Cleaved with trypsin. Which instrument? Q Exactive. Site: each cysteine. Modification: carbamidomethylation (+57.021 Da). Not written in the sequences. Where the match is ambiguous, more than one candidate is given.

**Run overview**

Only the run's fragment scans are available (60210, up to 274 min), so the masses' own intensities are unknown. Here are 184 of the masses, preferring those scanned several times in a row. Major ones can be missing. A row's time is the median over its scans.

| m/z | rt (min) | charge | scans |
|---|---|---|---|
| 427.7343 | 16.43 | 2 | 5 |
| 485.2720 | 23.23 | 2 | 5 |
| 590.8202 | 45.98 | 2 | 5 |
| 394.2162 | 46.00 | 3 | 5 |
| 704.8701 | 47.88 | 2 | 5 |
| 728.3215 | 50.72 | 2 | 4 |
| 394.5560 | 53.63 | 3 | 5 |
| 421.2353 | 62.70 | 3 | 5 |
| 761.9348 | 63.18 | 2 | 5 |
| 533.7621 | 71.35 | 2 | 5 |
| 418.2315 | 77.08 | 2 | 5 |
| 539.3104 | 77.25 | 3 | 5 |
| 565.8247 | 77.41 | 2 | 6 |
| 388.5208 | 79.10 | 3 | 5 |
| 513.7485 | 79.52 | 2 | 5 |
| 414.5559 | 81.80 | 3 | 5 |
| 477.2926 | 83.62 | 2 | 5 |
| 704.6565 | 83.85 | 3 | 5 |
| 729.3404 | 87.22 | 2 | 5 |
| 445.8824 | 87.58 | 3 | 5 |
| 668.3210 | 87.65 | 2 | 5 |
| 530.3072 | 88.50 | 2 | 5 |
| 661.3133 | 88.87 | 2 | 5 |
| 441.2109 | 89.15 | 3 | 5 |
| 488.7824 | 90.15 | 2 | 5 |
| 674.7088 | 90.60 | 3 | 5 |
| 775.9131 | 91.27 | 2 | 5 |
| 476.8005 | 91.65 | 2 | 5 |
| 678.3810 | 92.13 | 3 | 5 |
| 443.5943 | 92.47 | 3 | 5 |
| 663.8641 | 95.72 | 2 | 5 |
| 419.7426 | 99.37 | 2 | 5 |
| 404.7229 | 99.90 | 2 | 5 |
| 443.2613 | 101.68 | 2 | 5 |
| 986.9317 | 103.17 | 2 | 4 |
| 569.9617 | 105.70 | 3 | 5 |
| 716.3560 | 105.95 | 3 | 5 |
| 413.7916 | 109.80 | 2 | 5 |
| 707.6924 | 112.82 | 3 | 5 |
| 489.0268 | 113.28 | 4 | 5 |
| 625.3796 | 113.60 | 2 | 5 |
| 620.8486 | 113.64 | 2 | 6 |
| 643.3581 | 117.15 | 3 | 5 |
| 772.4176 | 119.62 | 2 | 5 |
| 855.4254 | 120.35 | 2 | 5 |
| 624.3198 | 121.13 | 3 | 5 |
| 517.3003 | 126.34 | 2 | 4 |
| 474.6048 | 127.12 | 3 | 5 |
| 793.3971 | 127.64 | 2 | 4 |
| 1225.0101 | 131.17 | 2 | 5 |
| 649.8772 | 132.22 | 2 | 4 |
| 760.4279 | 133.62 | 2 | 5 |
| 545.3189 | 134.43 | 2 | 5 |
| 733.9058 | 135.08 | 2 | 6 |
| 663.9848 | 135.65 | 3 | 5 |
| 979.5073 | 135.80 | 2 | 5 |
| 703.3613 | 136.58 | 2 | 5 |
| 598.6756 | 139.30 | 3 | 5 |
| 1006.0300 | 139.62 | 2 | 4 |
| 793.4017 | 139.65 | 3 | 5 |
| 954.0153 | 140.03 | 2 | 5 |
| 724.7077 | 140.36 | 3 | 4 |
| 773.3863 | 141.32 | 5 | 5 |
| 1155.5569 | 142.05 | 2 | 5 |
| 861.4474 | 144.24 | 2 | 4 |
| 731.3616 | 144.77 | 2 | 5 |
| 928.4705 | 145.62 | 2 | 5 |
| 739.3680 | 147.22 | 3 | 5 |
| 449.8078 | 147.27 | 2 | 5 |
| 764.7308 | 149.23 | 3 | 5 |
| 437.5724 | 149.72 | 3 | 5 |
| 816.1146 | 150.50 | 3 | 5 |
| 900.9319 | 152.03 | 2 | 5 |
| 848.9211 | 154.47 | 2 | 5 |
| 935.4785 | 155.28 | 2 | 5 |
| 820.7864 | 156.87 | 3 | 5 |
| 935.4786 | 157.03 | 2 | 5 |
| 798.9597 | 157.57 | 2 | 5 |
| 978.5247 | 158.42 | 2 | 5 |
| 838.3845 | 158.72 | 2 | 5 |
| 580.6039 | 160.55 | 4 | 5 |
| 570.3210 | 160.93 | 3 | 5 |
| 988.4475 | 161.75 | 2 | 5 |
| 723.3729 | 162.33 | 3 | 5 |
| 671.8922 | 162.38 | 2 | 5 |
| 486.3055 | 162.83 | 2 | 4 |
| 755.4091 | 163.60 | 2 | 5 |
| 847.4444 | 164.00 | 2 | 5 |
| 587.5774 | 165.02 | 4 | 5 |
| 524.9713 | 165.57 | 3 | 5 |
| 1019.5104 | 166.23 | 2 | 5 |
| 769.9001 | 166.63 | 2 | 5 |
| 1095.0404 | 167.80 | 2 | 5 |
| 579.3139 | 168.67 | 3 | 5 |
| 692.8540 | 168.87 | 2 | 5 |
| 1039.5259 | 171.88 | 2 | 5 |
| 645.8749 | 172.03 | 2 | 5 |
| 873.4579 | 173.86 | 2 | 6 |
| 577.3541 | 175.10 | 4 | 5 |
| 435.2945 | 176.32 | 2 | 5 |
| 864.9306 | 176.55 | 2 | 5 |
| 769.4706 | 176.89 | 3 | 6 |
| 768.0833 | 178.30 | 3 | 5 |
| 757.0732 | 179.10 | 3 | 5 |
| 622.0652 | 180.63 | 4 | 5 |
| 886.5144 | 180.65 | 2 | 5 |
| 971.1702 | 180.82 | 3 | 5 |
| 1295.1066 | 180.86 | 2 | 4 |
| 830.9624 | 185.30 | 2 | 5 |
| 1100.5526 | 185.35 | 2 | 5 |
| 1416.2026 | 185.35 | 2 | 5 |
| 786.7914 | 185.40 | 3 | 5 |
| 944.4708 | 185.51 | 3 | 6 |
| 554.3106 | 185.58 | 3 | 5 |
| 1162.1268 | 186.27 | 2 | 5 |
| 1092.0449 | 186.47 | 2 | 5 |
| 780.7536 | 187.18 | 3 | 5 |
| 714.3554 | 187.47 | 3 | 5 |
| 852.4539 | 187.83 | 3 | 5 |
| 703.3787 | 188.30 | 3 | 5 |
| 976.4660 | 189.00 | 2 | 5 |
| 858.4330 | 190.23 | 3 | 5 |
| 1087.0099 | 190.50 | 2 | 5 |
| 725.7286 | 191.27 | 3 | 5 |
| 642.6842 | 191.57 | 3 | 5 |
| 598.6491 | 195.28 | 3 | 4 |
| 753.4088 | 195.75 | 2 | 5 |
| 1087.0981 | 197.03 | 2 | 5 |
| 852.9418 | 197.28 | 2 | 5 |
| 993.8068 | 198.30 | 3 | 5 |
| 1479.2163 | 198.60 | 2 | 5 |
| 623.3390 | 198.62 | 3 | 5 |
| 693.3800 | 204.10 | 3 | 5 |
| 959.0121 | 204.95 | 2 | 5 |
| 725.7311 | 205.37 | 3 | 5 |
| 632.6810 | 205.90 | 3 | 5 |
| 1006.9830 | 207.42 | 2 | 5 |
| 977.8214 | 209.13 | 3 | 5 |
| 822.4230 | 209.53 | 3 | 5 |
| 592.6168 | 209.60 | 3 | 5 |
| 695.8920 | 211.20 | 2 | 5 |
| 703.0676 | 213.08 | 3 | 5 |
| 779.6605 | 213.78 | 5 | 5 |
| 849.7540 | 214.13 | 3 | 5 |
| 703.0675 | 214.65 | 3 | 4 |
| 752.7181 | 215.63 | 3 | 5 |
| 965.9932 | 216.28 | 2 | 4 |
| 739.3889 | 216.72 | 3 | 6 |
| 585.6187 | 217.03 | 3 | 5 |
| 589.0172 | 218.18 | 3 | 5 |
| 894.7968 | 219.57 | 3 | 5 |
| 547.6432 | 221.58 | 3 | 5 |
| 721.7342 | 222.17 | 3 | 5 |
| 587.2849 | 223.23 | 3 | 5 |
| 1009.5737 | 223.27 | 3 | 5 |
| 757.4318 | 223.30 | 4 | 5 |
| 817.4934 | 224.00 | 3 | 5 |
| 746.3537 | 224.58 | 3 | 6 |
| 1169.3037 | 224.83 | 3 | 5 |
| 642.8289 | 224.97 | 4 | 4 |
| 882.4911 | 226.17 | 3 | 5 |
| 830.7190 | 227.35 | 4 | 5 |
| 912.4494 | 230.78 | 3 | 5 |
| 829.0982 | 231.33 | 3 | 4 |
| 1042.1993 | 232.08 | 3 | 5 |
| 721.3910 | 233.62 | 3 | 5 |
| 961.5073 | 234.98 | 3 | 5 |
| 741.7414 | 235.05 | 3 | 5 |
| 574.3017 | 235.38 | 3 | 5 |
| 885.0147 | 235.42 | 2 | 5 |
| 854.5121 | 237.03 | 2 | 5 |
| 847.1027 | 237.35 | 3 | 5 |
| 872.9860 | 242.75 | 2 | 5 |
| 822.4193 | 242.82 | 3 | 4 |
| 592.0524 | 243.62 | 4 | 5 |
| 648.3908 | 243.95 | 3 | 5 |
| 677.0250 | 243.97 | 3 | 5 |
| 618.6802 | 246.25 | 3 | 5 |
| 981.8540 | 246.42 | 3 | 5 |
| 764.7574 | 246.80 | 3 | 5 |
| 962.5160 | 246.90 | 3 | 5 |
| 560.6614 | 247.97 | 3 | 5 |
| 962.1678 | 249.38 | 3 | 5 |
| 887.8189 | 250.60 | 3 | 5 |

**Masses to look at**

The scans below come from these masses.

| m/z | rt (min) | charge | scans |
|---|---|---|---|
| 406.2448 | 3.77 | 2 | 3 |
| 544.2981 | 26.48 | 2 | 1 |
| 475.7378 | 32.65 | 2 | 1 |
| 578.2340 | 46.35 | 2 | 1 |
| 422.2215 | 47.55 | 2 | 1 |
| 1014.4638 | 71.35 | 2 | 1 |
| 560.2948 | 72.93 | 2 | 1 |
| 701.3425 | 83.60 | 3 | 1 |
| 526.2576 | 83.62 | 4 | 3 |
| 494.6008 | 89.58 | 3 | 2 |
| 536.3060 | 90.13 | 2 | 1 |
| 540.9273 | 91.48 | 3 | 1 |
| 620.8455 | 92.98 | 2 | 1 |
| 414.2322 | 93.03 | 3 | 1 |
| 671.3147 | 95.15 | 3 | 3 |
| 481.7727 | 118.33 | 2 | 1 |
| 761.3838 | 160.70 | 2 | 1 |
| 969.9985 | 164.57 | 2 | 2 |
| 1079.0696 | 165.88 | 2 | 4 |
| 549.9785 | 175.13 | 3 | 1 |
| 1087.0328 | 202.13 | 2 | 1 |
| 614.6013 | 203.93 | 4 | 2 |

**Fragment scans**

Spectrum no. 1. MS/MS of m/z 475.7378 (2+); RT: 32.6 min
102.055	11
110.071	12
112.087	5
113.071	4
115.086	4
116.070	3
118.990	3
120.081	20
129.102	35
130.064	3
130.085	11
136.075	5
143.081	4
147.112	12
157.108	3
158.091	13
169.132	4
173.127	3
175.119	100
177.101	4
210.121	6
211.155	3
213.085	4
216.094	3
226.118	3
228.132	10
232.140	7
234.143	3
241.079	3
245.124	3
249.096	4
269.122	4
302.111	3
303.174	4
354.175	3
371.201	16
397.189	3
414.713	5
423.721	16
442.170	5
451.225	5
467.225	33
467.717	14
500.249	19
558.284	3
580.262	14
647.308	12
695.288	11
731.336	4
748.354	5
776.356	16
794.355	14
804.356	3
Peptide call: RVDEFER - very high
Fragment annotation:
102.055	11	immonium E
110.071	12	?
112.087	5	immonium R-NH3
113.071	4	?
115.086	4	?
116.070	3	?
118.990	3	?
120.081	20	immonium F
129.102	35	?
130.064	3	?
130.085	11	?
136.075	5	?
143.081	4	?
147.112	12	?
157.108	3	y1-H2O
158.091	13	y1-NH3
169.132	4	?
173.127	3	?
175.119	100	y1
177.101	4	?
210.121	6	?
211.155	3	?
213.085	4	?
216.094	3	?
226.118	3	?
228.132	10	?
232.140	7	?
234.143	3	?
241.079	3	?
245.124	3	?
249.096	4	?
269.122	4	?
302.111	3	?
303.174	4	?
354.175	3	b3-NH3
371.201	16	b3
397.189	3	?
414.713	5	?
423.721	16	?
442.170	5	?
451.225	5	y3
467.225	33	precursor-NH3^2+
467.717	14	?
500.249	19	b4
558.284	3	?
580.262	14	y4
647.308	12	b5
695.288	11	y5
731.336	4	?
748.354	5	a6
776.356	16	b6
794.355	14	y6
804.356	3	?

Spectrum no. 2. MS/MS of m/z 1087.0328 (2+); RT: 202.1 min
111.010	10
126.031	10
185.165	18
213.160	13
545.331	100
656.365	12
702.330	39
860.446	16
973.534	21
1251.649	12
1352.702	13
Peptide call: LVSGSDDFTMFLWEPTISK - high
Fragment annotation:
111.010	10	?
126.031	10	?
185.165	18	a2
213.160	13	b2
545.331	100	y5
656.365	12	y6-H2O
702.330	39	?
860.446	16	y7
973.534	21	y8
1251.649	12	y10
1352.702	13	y11

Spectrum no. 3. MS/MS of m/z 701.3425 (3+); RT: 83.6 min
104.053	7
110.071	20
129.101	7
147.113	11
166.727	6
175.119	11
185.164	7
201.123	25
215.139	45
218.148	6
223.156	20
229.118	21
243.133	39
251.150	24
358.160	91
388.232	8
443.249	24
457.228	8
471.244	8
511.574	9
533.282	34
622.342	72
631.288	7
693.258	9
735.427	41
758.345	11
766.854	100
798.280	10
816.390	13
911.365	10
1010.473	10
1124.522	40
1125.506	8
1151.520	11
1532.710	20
Peptide call: no confident match

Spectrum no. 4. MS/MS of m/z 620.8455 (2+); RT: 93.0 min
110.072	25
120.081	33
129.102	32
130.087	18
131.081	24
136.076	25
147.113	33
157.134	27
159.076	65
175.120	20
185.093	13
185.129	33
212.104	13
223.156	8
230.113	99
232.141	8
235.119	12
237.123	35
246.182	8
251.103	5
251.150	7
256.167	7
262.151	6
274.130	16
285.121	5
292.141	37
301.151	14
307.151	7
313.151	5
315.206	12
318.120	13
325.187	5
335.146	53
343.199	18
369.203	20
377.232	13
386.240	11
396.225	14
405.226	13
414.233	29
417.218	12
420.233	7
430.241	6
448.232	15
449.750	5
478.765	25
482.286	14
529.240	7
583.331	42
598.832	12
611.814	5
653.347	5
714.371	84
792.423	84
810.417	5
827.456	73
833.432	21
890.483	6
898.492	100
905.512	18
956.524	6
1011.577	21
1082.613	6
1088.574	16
Peptide call: SAALAIMTLHGR - very high
Fragment annotation:
110.072	25	immonium H
120.081	33	?
129.102	32	?
130.087	18	?
131.081	24	a2
136.076	25	?
147.113	33	?
157.134	27	internal-AL-CO
159.076	65	b2
175.120	20	y1
185.093	13	?
185.129	33	internal-AL
212.104	13	b3-H2O
223.156	8	internal-LH-CO
230.113	99	b3
232.141	8	y2
235.119	12	?
237.123	35	?
246.182	8	?
251.103	5	?
251.150	7	internal-LH
256.167	7	internal-AAL
262.151	6	?
274.130	16	?
285.121	5	?
292.141	37	?
301.151	14	?
307.151	7	?
313.151	5	?
315.206	12	?
318.120	13	?
325.187	5	b4-H2O
335.146	53	?
343.199	18	b4
369.203	20	y3
377.232	13	?
386.240	11	a5
396.225	14	b5-H2O
405.226	13	y7-H2O^2+
414.233	29	b5
417.218	12	internal-AIMT
420.233	7	?
430.241	6	?
448.232	15	?
449.750	5	y8^2+
478.765	25	?
482.286	14	y4
529.240	7	?
583.331	42	y5
598.832	12	?
611.814	5	?
653.347	5	?
714.371	84	y6
792.423	84	?
810.417	5	?
827.456	73	y7
833.432	21	?
890.483	6	?
898.492	100	y8
905.512	18	?
956.524	6	?
1011.577	21	y9
1082.613	6	y10
1088.574	16	?

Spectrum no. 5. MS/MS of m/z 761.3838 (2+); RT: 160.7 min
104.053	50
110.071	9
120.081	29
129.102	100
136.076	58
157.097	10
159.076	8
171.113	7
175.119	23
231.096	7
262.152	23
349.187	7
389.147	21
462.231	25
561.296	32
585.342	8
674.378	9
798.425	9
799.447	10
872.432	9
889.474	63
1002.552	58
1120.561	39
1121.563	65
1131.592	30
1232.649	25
Peptide call: SAMTELQSLVAESR - very high
Fragment annotation:
104.053	50	immonium M
110.071	9	?
120.081	29	?
129.102	100	?
136.076	58	?
157.097	10	?
159.076	8	b2
171.113	7	internal-VA
175.119	23	y1
231.096	7	internal-TE
262.152	23	y2
349.187	7	?
389.147	21	?
462.231	25	y4
561.296	32	y5
585.342	8	?
674.378	9	y6
798.425	9	?
799.447	10	?
872.432	9	?
889.474	63	y8
1002.552	58	y9
1120.561	39	?
1121.563	65	?
1131.592	30	?
1232.649	25	y11

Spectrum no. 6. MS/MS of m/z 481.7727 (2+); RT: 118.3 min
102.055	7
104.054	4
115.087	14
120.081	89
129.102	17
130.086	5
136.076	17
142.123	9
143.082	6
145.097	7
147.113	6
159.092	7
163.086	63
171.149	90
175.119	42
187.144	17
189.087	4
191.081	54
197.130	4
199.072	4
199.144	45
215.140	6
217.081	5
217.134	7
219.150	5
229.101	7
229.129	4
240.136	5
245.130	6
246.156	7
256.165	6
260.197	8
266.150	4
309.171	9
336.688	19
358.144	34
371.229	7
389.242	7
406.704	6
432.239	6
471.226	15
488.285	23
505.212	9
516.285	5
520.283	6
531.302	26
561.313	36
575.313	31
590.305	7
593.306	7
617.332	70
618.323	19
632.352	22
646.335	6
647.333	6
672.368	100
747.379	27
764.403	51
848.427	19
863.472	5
Peptide call: VVFPMELK - very high
Fragment annotation:
102.055	7	immonium E
104.054	4	immonium M
115.087	14	?
120.081	89	immonium F
129.102	17	y1-H2O
130.086	5	y1-NH3
136.076	17	?
142.123	9	?
143.082	6	?
145.097	7	?
147.113	6	y1
159.092	7	?
163.086	63	?
171.149	90	a2
175.119	42	?
187.144	17	?
189.087	4	?
191.081	54	?
197.130	4	?
199.072	4	?
199.144	45	b2
215.140	6	?
217.081	5	?
217.134	7	?
219.150	5	?
229.101	7	?
229.129	4	?
240.136	5	?
245.130	6	?
246.156	7	?
256.165	6	?
260.197	8	y2
266.150	4	?
309.171	9	y5^2+
336.688	19	?
358.144	34	internal-PME
371.229	7	y3-H2O
389.242	7	y3
406.704	6	?
432.239	6	y7^2+
471.226	15	internal-PMEL
488.285	23	?
505.212	9	internal-FPME
516.285	5	?
520.283	6	y4
531.302	26	?
561.313	36	?
575.313	31	?
590.305	7	?
593.306	7	?
617.332	70	y5
618.323	19	?
632.352	22	?
646.335	6	?
647.333	6	?
672.368	100	?
747.379	27	y6-NH3
764.403	51	y6
848.427	19	?
863.472	5	y7

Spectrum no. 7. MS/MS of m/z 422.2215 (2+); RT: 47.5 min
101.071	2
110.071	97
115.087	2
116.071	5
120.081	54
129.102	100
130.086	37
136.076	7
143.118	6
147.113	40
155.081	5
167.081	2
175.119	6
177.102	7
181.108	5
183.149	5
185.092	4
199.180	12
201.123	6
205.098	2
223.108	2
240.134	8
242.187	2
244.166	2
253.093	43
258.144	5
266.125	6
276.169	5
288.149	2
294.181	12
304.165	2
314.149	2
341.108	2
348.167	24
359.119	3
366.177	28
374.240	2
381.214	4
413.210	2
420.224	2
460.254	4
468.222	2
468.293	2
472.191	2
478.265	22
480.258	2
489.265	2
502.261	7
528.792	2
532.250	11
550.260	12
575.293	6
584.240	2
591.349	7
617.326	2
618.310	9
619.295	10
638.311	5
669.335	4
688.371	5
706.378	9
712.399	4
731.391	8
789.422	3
Peptide call: HDLPSFK - very high
Fragment annotation:
101.071	2	?
110.071	97	immonium H
115.087	2	?
116.071	5	?
120.081	54	immonium F
129.102	100	y1-H2O
130.086	37	y1-NH3
136.076	7	?
143.118	6	?
147.113	40	y1
155.081	5	?
167.081	2	internal-PS-H2O
175.119	6	?
177.102	7	?
181.108	5	?
183.149	5	?
185.092	4	internal-PS
199.180	12	?
201.123	6	?
205.098	2	?
223.108	2	?
240.134	8	?
242.187	2	?
244.166	2	?
253.093	43	b2
258.144	5	?
266.125	6	?
276.169	5	y2-H2O
288.149	2	?
294.181	12	y2
304.165	2	?
314.149	2	?
341.108	2	?
348.167	24	b3-H2O
359.119	3	?
366.177	28	b3
374.240	2	?
381.214	4	y3
413.210	2	?
420.224	2	?
460.254	4	y4-H2O
468.222	2	?
468.293	2	?
472.191	2	?
478.265	22	y4
480.258	2	?
489.265	2	?
502.261	7	?
528.792	2	?
532.250	11	b5-H2O
550.260	12	b5
575.293	6	?
584.240	2	?
591.349	7	y5
617.326	2	?
618.310	9	?
619.295	10	?
638.311	5	?
669.335	4	?
688.371	5	y6-H2O
706.378	9	y6
712.399	4	?
731.391	8	?
789.422	3	?

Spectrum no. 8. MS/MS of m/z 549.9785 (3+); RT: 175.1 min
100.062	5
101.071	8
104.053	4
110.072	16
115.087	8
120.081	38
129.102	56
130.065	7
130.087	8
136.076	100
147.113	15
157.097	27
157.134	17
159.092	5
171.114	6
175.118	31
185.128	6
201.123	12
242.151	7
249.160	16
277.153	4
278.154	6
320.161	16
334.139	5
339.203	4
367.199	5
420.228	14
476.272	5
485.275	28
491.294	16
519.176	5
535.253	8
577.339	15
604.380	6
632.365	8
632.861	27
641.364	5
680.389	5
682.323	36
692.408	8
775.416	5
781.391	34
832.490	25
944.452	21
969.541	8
Peptide call: (-17.03)-QAALQALHDLITSKR - very high
Fragment annotation:
100.062	5	?
101.071	8	immonium Q
104.053	4	?
110.072	16	immonium H
115.087	8	?
120.081	38	?
129.102	56	?
130.065	7	?
130.087	8	?
136.076	100	?
147.113	15	?
157.097	27	?
157.134	17	?
159.092	5	?
171.114	6	?
175.118	31	y1
185.128	6	?
201.123	12	?
242.151	7	?
249.160	16	?
277.153	4	?
278.154	6	?
320.161	16	?
334.139	5	?
339.203	4	a4
367.199	5	b4
420.228	14	?
476.272	5	y8-H2O^2+
485.275	28	y8^2+
491.294	16	y4
519.176	5	?
535.253	8	?
577.339	15	y10^2+
604.380	6	y5
632.365	8	y11-H2O^2+
632.861	27	y11-NH3^2+
641.364	5	y11^2+
680.389	5	?
682.323	36	?
692.408	8	?
775.416	5	?
781.391	34	?
832.490	25	y7
944.452	21	?
969.541	8	y8

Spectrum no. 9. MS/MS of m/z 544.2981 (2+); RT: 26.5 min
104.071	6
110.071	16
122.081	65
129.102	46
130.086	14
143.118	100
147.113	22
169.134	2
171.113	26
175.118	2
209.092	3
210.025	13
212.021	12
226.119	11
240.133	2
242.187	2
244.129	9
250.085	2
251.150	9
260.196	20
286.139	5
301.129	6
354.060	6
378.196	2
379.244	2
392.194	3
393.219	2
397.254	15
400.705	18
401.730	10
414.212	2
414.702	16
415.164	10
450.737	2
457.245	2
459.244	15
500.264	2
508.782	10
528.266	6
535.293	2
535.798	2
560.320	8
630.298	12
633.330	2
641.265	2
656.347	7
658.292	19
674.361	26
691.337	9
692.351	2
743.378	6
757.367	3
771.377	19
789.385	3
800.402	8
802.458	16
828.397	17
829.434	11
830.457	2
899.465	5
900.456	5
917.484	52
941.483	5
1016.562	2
Peptide call: AVDKNYHLK - very high
Fragment annotation:
104.071	6	?
110.071	16	immonium H
122.081	65	?
129.102	46	y1-H2O
130.086	14	y1-NH3
143.118	100	a2
147.113	22	y1
169.134	2	?
171.113	26	b2
175.118	2	?
209.092	3	?
210.025	13	?
212.021	12	?
226.119	11	?
240.133	2	?
242.187	2	y2-H2O
244.129	9	internal-DK
250.085	2	?
251.150	9	internal-HL
260.196	20	y2
286.139	5	b3
301.129	6	internal-YH
354.060	6	?
378.196	2	?
379.244	2	y3-H2O
392.194	3	?
393.219	2	y6-NH3^2+
397.254	15	y3
400.705	18	?
401.730	10	y6^2+
414.212	2	internal-YHL
414.702	16	b7^2+
415.164	10	?
450.737	2	y7-NH3^2+
457.245	2	?
459.244	15	y7^2+
500.264	2	y8-NH3^2+
508.782	10	y8^2+
528.266	6	?
535.293	2	precursor-H2O^2+
535.798	2	precursor-H2O^2+ iso1
560.320	8	y4
630.298	12	?
633.330	2	?
641.265	2	?
656.347	7	?
658.292	19	?
674.361	26	y5
691.337	9	b6
692.351	2	?
743.378	6	?
757.367	3	?
771.377	19	?
789.385	3	?
800.402	8	a7
802.458	16	y6
828.397	17	b7
829.434	11	?
830.457	2	?
899.465	5	y7-H2O
900.456	5	y7-NH3
917.484	52	y7
941.483	5	b8
1016.562	2	y8

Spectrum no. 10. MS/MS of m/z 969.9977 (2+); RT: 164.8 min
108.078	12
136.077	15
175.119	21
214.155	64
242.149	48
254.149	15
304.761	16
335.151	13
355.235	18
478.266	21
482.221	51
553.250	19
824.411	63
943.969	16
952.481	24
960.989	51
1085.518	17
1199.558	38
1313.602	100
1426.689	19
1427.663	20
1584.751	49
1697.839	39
Peptide call: QLLGTINNNFGTLAFCR - very high
Fragment annotation:
108.078	12	?
136.077	15	?
175.119	21	y1
214.155	64	a2
242.149	48	b2
254.149	15	?
304.761	16	?
335.151	13	y2
355.235	18	b3
478.266	21	?
482.221	51	y3
553.250	19	y4
824.411	63	y7
943.969	16	?
952.481	24	?
960.989	51	precursor-H2O^2+
1085.518	17	y9
1199.558	38	y10
1313.602	100	y11
1426.689	19	y12
1427.663	20	?
1584.751	49	y14
1697.839	39	y15

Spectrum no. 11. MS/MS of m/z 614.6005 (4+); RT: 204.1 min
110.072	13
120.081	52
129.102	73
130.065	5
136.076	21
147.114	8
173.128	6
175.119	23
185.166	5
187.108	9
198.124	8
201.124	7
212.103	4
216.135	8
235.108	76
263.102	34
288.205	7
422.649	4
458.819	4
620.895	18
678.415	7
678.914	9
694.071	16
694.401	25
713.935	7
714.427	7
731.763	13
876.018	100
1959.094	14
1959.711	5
Peptide call: DFLGGSKPNLADLAVFGVLRPIR - high
Fragment annotation:
110.072	13	?
120.081	52	immonium F
129.102	73	?
130.065	5	?
136.076	21	?
147.114	8	?
173.128	6	?
175.119	23	y1
185.166	5	?
187.108	9	?
198.124	8	internal-SK-H2O
201.124	7	?
212.103	4	internal-PN
216.135	8	internal-SK
235.108	76	a2
263.102	34	b2
288.205	7	y2
422.649	4	?
458.819	4	?
620.895	18	y11^2+
678.415	7	y12^2+
678.914	9	y12^2+ iso1
694.071	16	y20^3+
694.401	25	y20^3+ iso1
713.935	7	y13^2+
714.427	7	?
731.763	13	y21^3+
876.018	100	y16^2+
1959.094	14	?
1959.711	5	?

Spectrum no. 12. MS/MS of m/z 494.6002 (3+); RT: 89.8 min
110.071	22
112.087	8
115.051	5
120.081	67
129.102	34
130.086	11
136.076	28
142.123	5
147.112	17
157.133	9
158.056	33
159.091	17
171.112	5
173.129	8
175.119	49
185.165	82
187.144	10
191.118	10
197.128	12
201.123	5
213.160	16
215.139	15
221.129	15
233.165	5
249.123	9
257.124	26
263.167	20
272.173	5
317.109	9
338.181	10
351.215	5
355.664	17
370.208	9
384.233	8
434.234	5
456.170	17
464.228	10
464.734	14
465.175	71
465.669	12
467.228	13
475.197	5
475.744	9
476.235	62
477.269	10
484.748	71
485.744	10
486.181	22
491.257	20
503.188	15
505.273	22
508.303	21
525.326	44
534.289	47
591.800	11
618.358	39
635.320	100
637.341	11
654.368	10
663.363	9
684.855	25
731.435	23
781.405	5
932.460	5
Peptide call: LVSDNWIEPPRR - very high
Fragment annotation:
110.071	22	?
112.087	8	immonium R-NH3
115.051	5	?
120.081	67	?
129.102	34	?
130.086	11	?
136.076	28	?
142.123	5	?
147.112	17	?
157.133	9	?
158.056	33	?
159.091	17	immonium W
171.112	5	?
173.129	8	?
175.119	49	y1
185.165	82	a2
187.144	10	?
191.118	10	?
197.128	12	?
201.123	5	?
213.160	16	b2
215.139	15	?
221.129	15	?
233.165	5	?
249.123	9	?
257.124	26	?
263.167	20	y4^2+
272.173	5	?
317.109	9	internal-SDN
338.181	10	?
351.215	5	internal-PPR
355.664	17	?
370.208	9	?
384.233	8	y6^2+
434.234	5	?
456.170	17	?
464.228	10	?
464.734	14	?
465.175	71	?
465.669	12	?
467.228	13	?
475.197	5	?
475.744	9	?
476.235	62	?
477.269	10	y7^2+
484.748	71	?
485.744	10	?
486.181	22	?
491.257	20	?
503.188	15	internal-SDNW
505.273	22	?
508.303	21	y4-NH3
525.326	44	y4
534.289	47	y8^2+
591.800	11	y9^2+
618.358	39	?
635.320	100	y10^2+
637.341	11	y5-NH3
654.368	10	y5
663.363	9	?
684.855	25	y11^2+
731.435	23	?
781.405	5	?
932.460	5	?

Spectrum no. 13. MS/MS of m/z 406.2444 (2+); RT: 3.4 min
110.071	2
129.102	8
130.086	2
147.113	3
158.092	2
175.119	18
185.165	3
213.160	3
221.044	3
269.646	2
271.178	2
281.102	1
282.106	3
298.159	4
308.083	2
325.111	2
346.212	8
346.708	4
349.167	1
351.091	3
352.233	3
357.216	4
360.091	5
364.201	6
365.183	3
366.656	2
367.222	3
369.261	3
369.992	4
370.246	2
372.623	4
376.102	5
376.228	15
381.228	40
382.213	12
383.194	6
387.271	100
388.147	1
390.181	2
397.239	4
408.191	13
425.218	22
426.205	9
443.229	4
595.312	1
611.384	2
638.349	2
Peptide call: no peptide assigned

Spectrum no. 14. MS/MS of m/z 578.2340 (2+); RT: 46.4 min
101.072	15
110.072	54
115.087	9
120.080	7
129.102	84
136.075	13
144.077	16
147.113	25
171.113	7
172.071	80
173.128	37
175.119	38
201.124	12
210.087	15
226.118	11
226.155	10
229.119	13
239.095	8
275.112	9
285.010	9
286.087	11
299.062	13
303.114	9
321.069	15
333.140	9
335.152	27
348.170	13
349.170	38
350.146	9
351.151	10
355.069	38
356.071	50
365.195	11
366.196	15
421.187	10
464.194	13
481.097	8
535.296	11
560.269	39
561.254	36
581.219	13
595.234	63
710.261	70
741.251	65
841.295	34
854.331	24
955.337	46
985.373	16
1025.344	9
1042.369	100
Peptide call: ISNMDMECR - very high
Fragment annotation:
101.072	15	?
110.072	54	?
115.087	9	?
120.080	7	?
129.102	84	?
136.075	13	?
144.077	16	?
147.113	25	?
171.113	7	?
172.071	80	?
173.128	37	a2
175.119	38	y1
201.124	12	b2
210.087	15	?
226.118	11	?
226.155	10	?
229.119	13	?
239.095	8	?
275.112	9	?
285.010	9	?
286.087	11	?
299.062	13	?
303.114	9	?
321.069	15	?
333.140	9	?
335.152	27	y2
348.170	13	?
349.170	38	?
350.146	9	?
351.151	10	?
355.069	38	?
356.071	50	?
365.195	11	?
366.196	15	?
421.187	10	?
464.194	13	y3
481.097	8	?
535.296	11	?
560.269	39	?
561.254	36	?
581.219	13	?
595.234	63	y4
710.261	70	y5
741.251	65	?
841.295	34	y6
854.331	24	?
955.337	46	y7
985.373	16	?
1025.344	9	y8-NH3
1042.369	100	y8

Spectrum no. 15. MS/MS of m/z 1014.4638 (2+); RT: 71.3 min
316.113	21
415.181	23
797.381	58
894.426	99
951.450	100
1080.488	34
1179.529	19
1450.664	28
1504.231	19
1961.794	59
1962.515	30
Peptide call: GEEVVSM(+15.99)TVEGPPPPDESR - high
Fragment annotation:
316.113	21	b3
415.181	23	b4
797.381	58	y7
894.426	99	y8
951.450	100	y9
1080.488	34	y10
1179.529	19	?
1450.664	28	?
1504.231	19	?
1961.794	59	?
1962.515	30	?

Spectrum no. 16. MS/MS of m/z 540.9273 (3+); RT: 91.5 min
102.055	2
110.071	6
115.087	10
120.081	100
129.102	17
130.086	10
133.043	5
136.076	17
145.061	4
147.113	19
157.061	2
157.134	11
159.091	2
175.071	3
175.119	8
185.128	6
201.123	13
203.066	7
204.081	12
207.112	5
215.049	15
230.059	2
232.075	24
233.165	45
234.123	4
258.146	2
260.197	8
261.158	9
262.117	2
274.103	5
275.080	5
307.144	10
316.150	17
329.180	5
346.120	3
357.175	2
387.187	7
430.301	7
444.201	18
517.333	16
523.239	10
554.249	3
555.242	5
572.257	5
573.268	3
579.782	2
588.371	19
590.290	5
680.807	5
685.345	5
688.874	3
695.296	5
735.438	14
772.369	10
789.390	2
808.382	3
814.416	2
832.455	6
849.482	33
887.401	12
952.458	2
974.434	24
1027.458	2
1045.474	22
Peptide call: FISDIASDSLQHCK - very high
Fragment annotation:
102.055	2	?
110.071	6	immonium H
115.087	10	?
120.081	100	immonium F
129.102	17	y1-H2O
130.086	10	y1-NH3
133.043	5	immonium C(cam)
136.076	17	?
145.061	4	?
147.113	19	y1
157.061	2	?
157.134	11	internal-IA-CO
159.091	2	?
175.071	3	internal-SD-CO
175.119	8	?
185.128	6	internal-IA
201.123	13	internal-IS
203.066	7	internal-SD
204.081	12	?
207.112	5	?
215.049	15	?
230.059	2	?
232.075	24	?
233.165	45	a2
234.123	4	?
258.146	2	?
260.197	8	?
261.158	9	b2
262.117	2	?
274.103	5	internal-ASD
275.080	5	?
307.144	10	y2
316.150	17	internal-ISD
329.180	5	internal-SLQ
346.120	3	?
357.175	2	?
387.187	7	internal-SDIA
430.301	7	?
444.201	18	y3
517.333	16	?
523.239	10	y9^2+
554.249	3	y4-H2O
555.242	5	y4-NH3
572.257	5	y4
573.268	3	?
579.782	2	y10^2+
588.371	19	?
590.290	5	?
680.807	5	y12^2+
685.345	5	y5
688.874	3	?
695.296	5	?
735.438	14	?
772.369	10	y6
789.390	2	?
808.382	3	?
814.416	2	?
832.455	6	?
849.482	33	?
887.401	12	y7
952.458	2	?
974.434	24	y8
1027.458	2	y9-H2O
1045.474	22	y9

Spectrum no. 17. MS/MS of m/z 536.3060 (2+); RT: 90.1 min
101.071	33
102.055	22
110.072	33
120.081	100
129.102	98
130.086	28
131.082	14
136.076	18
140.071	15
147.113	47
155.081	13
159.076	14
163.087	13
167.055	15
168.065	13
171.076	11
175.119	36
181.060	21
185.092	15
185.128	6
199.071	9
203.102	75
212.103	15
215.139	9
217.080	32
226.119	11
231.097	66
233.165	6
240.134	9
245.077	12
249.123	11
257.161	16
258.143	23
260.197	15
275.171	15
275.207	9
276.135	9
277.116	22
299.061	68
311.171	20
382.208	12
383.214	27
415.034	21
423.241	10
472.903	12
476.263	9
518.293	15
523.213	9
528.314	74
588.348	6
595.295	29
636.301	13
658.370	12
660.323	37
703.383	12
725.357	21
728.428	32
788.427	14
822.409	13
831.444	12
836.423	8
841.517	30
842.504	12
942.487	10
Peptide call: TELSLPNVAK - high
Fragment annotation:
101.071	33	?
102.055	22	immonium E
110.072	33	?
120.081	100	?
129.102	98	y1-H2O
130.086	28	y1-NH3
131.082	14	?
136.076	18	?
140.071	15	?
147.113	47	y1
155.081	13	?
159.076	14	?
163.087	13	?
167.055	15	?
168.065	13	?
171.076	11	?
175.119	36	?
181.060	21	?
185.092	15	?
185.128	6	?
199.071	9	?
203.102	75	a2
212.103	15	?
215.139	9	?
217.080	32	?
226.119	11	?
231.097	66	b2
233.165	6	?
240.134	9	?
245.077	12	?
249.123	11	?
257.161	16	?
258.143	23	?
260.197	15	?
275.171	15	?
275.207	9	?
276.135	9	?
277.116	22	?
299.061	68	?
311.171	20	internal-PNV
382.208	12	internal-PNVA
383.214	27	?
415.034	21	?
423.241	10	?
472.903	12	?
476.263	9	?
518.293	15	?
523.213	9	?
528.314	74	y5
588.348	6	?
595.295	29	?
636.301	13	?
658.370	12	?
660.323	37	?
703.383	12	?
725.357	21	?
728.428	32	y7
788.427	14	?
822.409	13	?
831.444	12	?
836.423	8	?
841.517	30	y8
842.504	12	?
942.487	10	?

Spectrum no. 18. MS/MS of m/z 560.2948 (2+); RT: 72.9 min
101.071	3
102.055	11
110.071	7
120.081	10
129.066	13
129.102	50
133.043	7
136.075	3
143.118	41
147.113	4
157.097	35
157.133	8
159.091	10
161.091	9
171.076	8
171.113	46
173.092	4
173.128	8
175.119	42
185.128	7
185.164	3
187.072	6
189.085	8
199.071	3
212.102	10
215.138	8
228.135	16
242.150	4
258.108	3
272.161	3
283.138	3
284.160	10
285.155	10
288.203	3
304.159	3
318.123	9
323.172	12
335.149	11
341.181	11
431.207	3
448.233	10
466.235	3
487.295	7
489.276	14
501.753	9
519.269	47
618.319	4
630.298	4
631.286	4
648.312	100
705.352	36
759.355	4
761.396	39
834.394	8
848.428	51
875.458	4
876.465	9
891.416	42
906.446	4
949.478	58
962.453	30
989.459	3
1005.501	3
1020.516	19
Peptide call: VATSIEALCR - very high
Fragment annotation:
101.071	3	?
102.055	11	immonium E
110.071	7	?
120.081	10	?
129.066	13	?
129.102	50	?
133.043	7	immonium C(cam)
136.075	3	?
143.118	41	a2
147.113	4	?
157.097	35	?
157.133	8	internal-AL-CO
159.091	10	?
161.091	9	internal-TS-CO
171.076	8	internal-TS-H2O
171.113	46	b2
173.092	4	internal-AT
173.128	8	?
175.119	42	y1
185.128	7	internal-AL
185.164	3	?
187.072	6	?
189.085	8	internal-TS
199.071	3	?
212.102	10	?
215.138	8	?
228.135	16	?
242.150	4	?
258.108	3	?
272.161	3	b3
283.138	3	?
284.160	10	?
285.155	10	?
288.203	3	?
304.159	3	?
318.123	9	y2-NH3
323.172	12	?
335.149	11	y2
341.181	11	b4-H2O
431.207	3	y3-NH3
448.233	10	y3
466.235	3	y8-H2O^2+
487.295	7	?
489.276	14	?
501.753	9	y9-H2O^2+
519.269	47	y4
618.319	4	?
630.298	4	y5-H2O
631.286	4	y5-NH3
648.312	100	y5
705.352	36	?
759.355	4	?
761.396	39	y6
834.394	8	?
848.428	51	y7
875.458	4	?
876.465	9	?
891.416	42	?
906.446	4	?
949.478	58	y8
962.453	30	?
989.459	3	?
1005.501	3	?
1020.516	19	y9

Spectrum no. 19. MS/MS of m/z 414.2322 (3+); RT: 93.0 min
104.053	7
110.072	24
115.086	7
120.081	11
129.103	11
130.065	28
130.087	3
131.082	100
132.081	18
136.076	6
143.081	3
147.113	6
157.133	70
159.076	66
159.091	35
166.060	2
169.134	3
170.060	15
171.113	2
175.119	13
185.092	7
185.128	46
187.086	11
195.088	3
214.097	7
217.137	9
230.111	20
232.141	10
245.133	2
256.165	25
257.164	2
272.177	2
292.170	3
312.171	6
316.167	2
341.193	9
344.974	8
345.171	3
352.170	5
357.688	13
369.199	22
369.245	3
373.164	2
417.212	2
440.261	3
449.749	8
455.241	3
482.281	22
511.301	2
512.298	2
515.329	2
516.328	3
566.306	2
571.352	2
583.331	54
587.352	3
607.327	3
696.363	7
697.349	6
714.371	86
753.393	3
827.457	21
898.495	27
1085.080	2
Same neutral mass as scan 4, in a different charge state and at about the same time. Recurring here: scan 4's y2, y3, y4, y5, y6, y7, y8 and y8^2+.
Peptide call: SAALAIMTLHGR - very high
Fragment annotation:
104.053	7	immonium M
110.072	24	immonium H
115.086	7	internal-AA-CO
120.081	11	?
129.103	11	?
130.065	28	?
130.087	3	?
131.082	100	a2
132.081	18	?
136.076	6	?
143.081	3	internal-AA
147.113	6	?
157.133	70	internal-AL-CO
159.076	66	b2
159.091	35	?
166.060	2	?
169.134	3	?
170.060	15	?
171.113	2	?
175.119	13	y1
185.092	7	?
185.128	46	internal-AL
187.086	11	?
195.088	3	internal-HG
214.097	7	?
217.137	9	internal-IM-CO
230.111	20	b3
232.141	10	y2
245.133	2	internal-IM
256.165	25	internal-AAL
257.164	2	?
272.177	2	?
292.170	3	y5^2+
312.171	6	?
316.167	2	internal-AIM
341.193	9	?
344.974	8	?
345.171	3	?
352.170	5	y3-NH3
357.688	13	y6^2+
369.199	22	y3
369.245	3	?
373.164	2	?
417.212	2	?
440.261	3	?
449.749	8	y8^2+
455.241	3	?
482.281	22	y4
511.301	2	?
512.298	2	?
515.329	2	?
516.328	3	?
566.306	2	y5-NH3
571.352	2	?
583.331	54	y5
587.352	3	?
607.327	3	?
696.363	7	y6-H2O
697.349	6	y6-NH3
714.371	86	y6
753.393	3	?
827.457	21	y7
898.495	27	y8
1085.080	2	?

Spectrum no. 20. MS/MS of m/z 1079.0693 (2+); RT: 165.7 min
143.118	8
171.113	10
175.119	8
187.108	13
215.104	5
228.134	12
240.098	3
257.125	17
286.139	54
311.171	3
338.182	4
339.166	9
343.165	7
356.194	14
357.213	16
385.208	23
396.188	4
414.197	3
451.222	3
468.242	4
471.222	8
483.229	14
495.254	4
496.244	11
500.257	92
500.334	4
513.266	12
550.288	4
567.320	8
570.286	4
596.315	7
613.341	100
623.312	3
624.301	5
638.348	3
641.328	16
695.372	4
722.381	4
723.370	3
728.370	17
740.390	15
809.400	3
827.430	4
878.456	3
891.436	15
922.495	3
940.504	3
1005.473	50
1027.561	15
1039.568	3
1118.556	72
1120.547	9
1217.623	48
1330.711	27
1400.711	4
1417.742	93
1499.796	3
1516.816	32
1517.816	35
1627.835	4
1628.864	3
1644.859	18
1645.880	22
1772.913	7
Peptide call: GLDVQQVSLVINYDLPNNR - low or GIDVQQVSLVINYDLPNNR - low
I/L variants: identical fragment masses.
Fragment annotation, assuming the first:
143.118	8	a2
171.113	10	b2
175.119	8	y1
187.108	13	internal-VS
215.104	5	internal-DV
228.134	12	internal-VQ
240.098	3	?
257.125	17	internal-QQ
286.139	54	b3
311.171	3	?
338.182	4	?
339.166	9	?
343.165	7	?
356.194	14	internal-VQQ
357.213	16	a4
385.208	23	b4
396.188	4	?
414.197	3	?
451.222	3	?
468.242	4	?
471.222	8	internal-DVQQ
483.229	14	y4-NH3
495.254	4	b5-H2O
496.244	11	b5-NH3
500.257	92	y4
500.334	4	?
513.266	12	b5
550.288	4	?
567.320	8	?
570.286	4	?
596.315	7	y5-NH3
613.341	100	y5
623.312	3	b6-H2O
624.301	5	b6-NH3
638.348	3	?
641.328	16	b6
695.372	4	?
722.381	4	b7-H2O
723.370	3	b7-NH3
728.370	17	y6
740.390	15	b7
809.400	3	?
827.430	4	b8
878.456	3	y15-NH3^2+
891.436	15	y7
922.495	3	b9-H2O
940.504	3	b9
1005.473	50	y8
1027.561	15	?
1039.568	3	b10
1118.556	72	y9
1120.547	9	?
1217.623	48	y10
1330.711	27	y11
1400.711	4	y12-NH3
1417.742	93	y12
1499.796	3	y13-NH3
1516.816	32	y13
1517.816	35	y13 iso1
1627.835	4	y14-NH3
1628.864	3	?
1644.859	18	y14
1645.880	22	?
1772.913	7	y15

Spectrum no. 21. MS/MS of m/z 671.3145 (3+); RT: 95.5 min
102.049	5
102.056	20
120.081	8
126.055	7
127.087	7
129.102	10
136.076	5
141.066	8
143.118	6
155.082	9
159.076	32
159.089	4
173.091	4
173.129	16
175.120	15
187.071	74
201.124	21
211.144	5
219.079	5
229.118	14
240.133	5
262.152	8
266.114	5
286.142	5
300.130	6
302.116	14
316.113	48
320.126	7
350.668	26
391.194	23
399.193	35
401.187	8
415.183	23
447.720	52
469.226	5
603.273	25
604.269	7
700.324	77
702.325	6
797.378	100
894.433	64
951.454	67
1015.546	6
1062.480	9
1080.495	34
Compared with scan 15, this peptide measures about 15.99 Da lighter. The peaks in common include that scan's b3, b4, y7, y8, y9 and y10.
Peptide call: GEEVVSMTVEGPPPPDESR - very high
Fragment annotation:
102.049	5	?
102.056	20	immonium E
120.081	8	?
126.055	7	?
127.087	7	internal-GP-CO
129.102	10	?
136.076	5	?
141.066	8	?
143.118	6	?
155.082	9	internal-GP
159.076	32	a2
159.089	4	?
173.091	4	?
173.129	16	internal-TV-CO
175.120	15	y1
187.071	74	b2
201.124	21	internal-TV
211.144	5	?
219.079	5	internal-SM
229.118	14	internal-EV
240.133	5	?
262.152	8	y2
266.114	5	?
286.142	5	internal-VEG
300.130	6	?
302.116	14	internal-SMT-H2O
316.113	48	b3
320.126	7	internal-SMT
350.668	26	y6^2+
391.194	23	y3
399.193	35	y7^2+
401.187	8	?
415.183	23	b4
447.720	52	y8^2+
469.226	5	?
603.273	25	y5
604.269	7	?
700.324	77	y6
702.325	6	?
797.378	100	y7
894.433	64	y8
951.454	67	y9
1015.546	6	?
1062.480	9	y10-H2O
1080.495	34	y10

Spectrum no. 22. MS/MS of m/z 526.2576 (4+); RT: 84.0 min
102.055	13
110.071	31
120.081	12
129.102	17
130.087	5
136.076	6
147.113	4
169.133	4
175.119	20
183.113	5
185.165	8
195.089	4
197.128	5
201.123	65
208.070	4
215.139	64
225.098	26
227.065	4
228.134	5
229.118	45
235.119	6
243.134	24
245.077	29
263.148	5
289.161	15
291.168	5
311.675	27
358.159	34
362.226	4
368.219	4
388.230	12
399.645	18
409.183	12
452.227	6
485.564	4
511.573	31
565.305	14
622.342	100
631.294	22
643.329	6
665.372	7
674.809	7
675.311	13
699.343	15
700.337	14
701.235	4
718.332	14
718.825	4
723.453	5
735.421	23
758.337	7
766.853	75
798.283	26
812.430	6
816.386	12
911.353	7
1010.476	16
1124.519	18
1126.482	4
Peptide call: none found

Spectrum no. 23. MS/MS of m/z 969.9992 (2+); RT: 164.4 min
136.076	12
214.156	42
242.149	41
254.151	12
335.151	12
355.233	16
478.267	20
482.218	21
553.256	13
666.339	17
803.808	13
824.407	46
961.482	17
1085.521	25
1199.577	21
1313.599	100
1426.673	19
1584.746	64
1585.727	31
Same precursor as scan 10 and at about the same time. The peaks in common include that scan's y3, y4, y7, y9, y10, y11, y12 and y14.
Peptide call: QLLGTINNNFGTLAFCR - very high
Fragment annotation:
136.076	12	?
214.156	42	a2
242.149	41	b2
254.151	12	?
335.151	12	y2
355.233	16	b3
478.267	20	?
482.218	21	y3
553.256	13	y4
666.339	17	y5
803.808	13	?
824.407	46	y7
961.482	17	precursor-NH3^2+
1085.521	25	y9
1199.577	21	y10
1313.599	100	y11
1426.673	19	y12
1584.746	64	y14
1585.727	31	?

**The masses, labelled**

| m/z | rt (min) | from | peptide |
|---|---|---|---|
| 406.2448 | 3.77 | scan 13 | unknown |
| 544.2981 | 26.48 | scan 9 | AVDKNYHLK |
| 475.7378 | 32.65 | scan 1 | RVDEFER |
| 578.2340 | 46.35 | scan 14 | ISNMDMECR |
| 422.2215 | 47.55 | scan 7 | HDLPSFK |
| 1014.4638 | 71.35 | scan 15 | GEEVVSM(+15.99)TVEGPPPPDESR |
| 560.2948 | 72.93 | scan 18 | VATSIEALCR |
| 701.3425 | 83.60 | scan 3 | unknown |
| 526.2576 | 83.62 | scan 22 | unknown |
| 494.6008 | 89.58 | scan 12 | LVSDNWIEPPRR |
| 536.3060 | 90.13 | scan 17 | TELSLPNVAK |
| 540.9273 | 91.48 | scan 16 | FISDIASDSLQHCK |
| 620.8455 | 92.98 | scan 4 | SAALAIMTLHGR |
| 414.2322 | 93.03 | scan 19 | SAALAIMTLHGR |
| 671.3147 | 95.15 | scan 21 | GEEVVSMTVEGPPPPDESR |
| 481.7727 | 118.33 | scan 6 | VVFPMELK |
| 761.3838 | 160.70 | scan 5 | SAMTELQSLVAESR |
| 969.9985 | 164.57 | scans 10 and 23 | QLLGTINNNFGTLAFCR |
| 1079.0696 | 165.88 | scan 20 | GLDVQQVSLVINYDLPNNR (I or L uncertain) |
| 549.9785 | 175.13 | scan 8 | (-17.03)-QAALQALHDLITSKR |
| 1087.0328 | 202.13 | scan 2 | LVSGSDDFTMFLWEPTISK |
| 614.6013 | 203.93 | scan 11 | DFLGGSKPNLADLAVFGVLRPIR |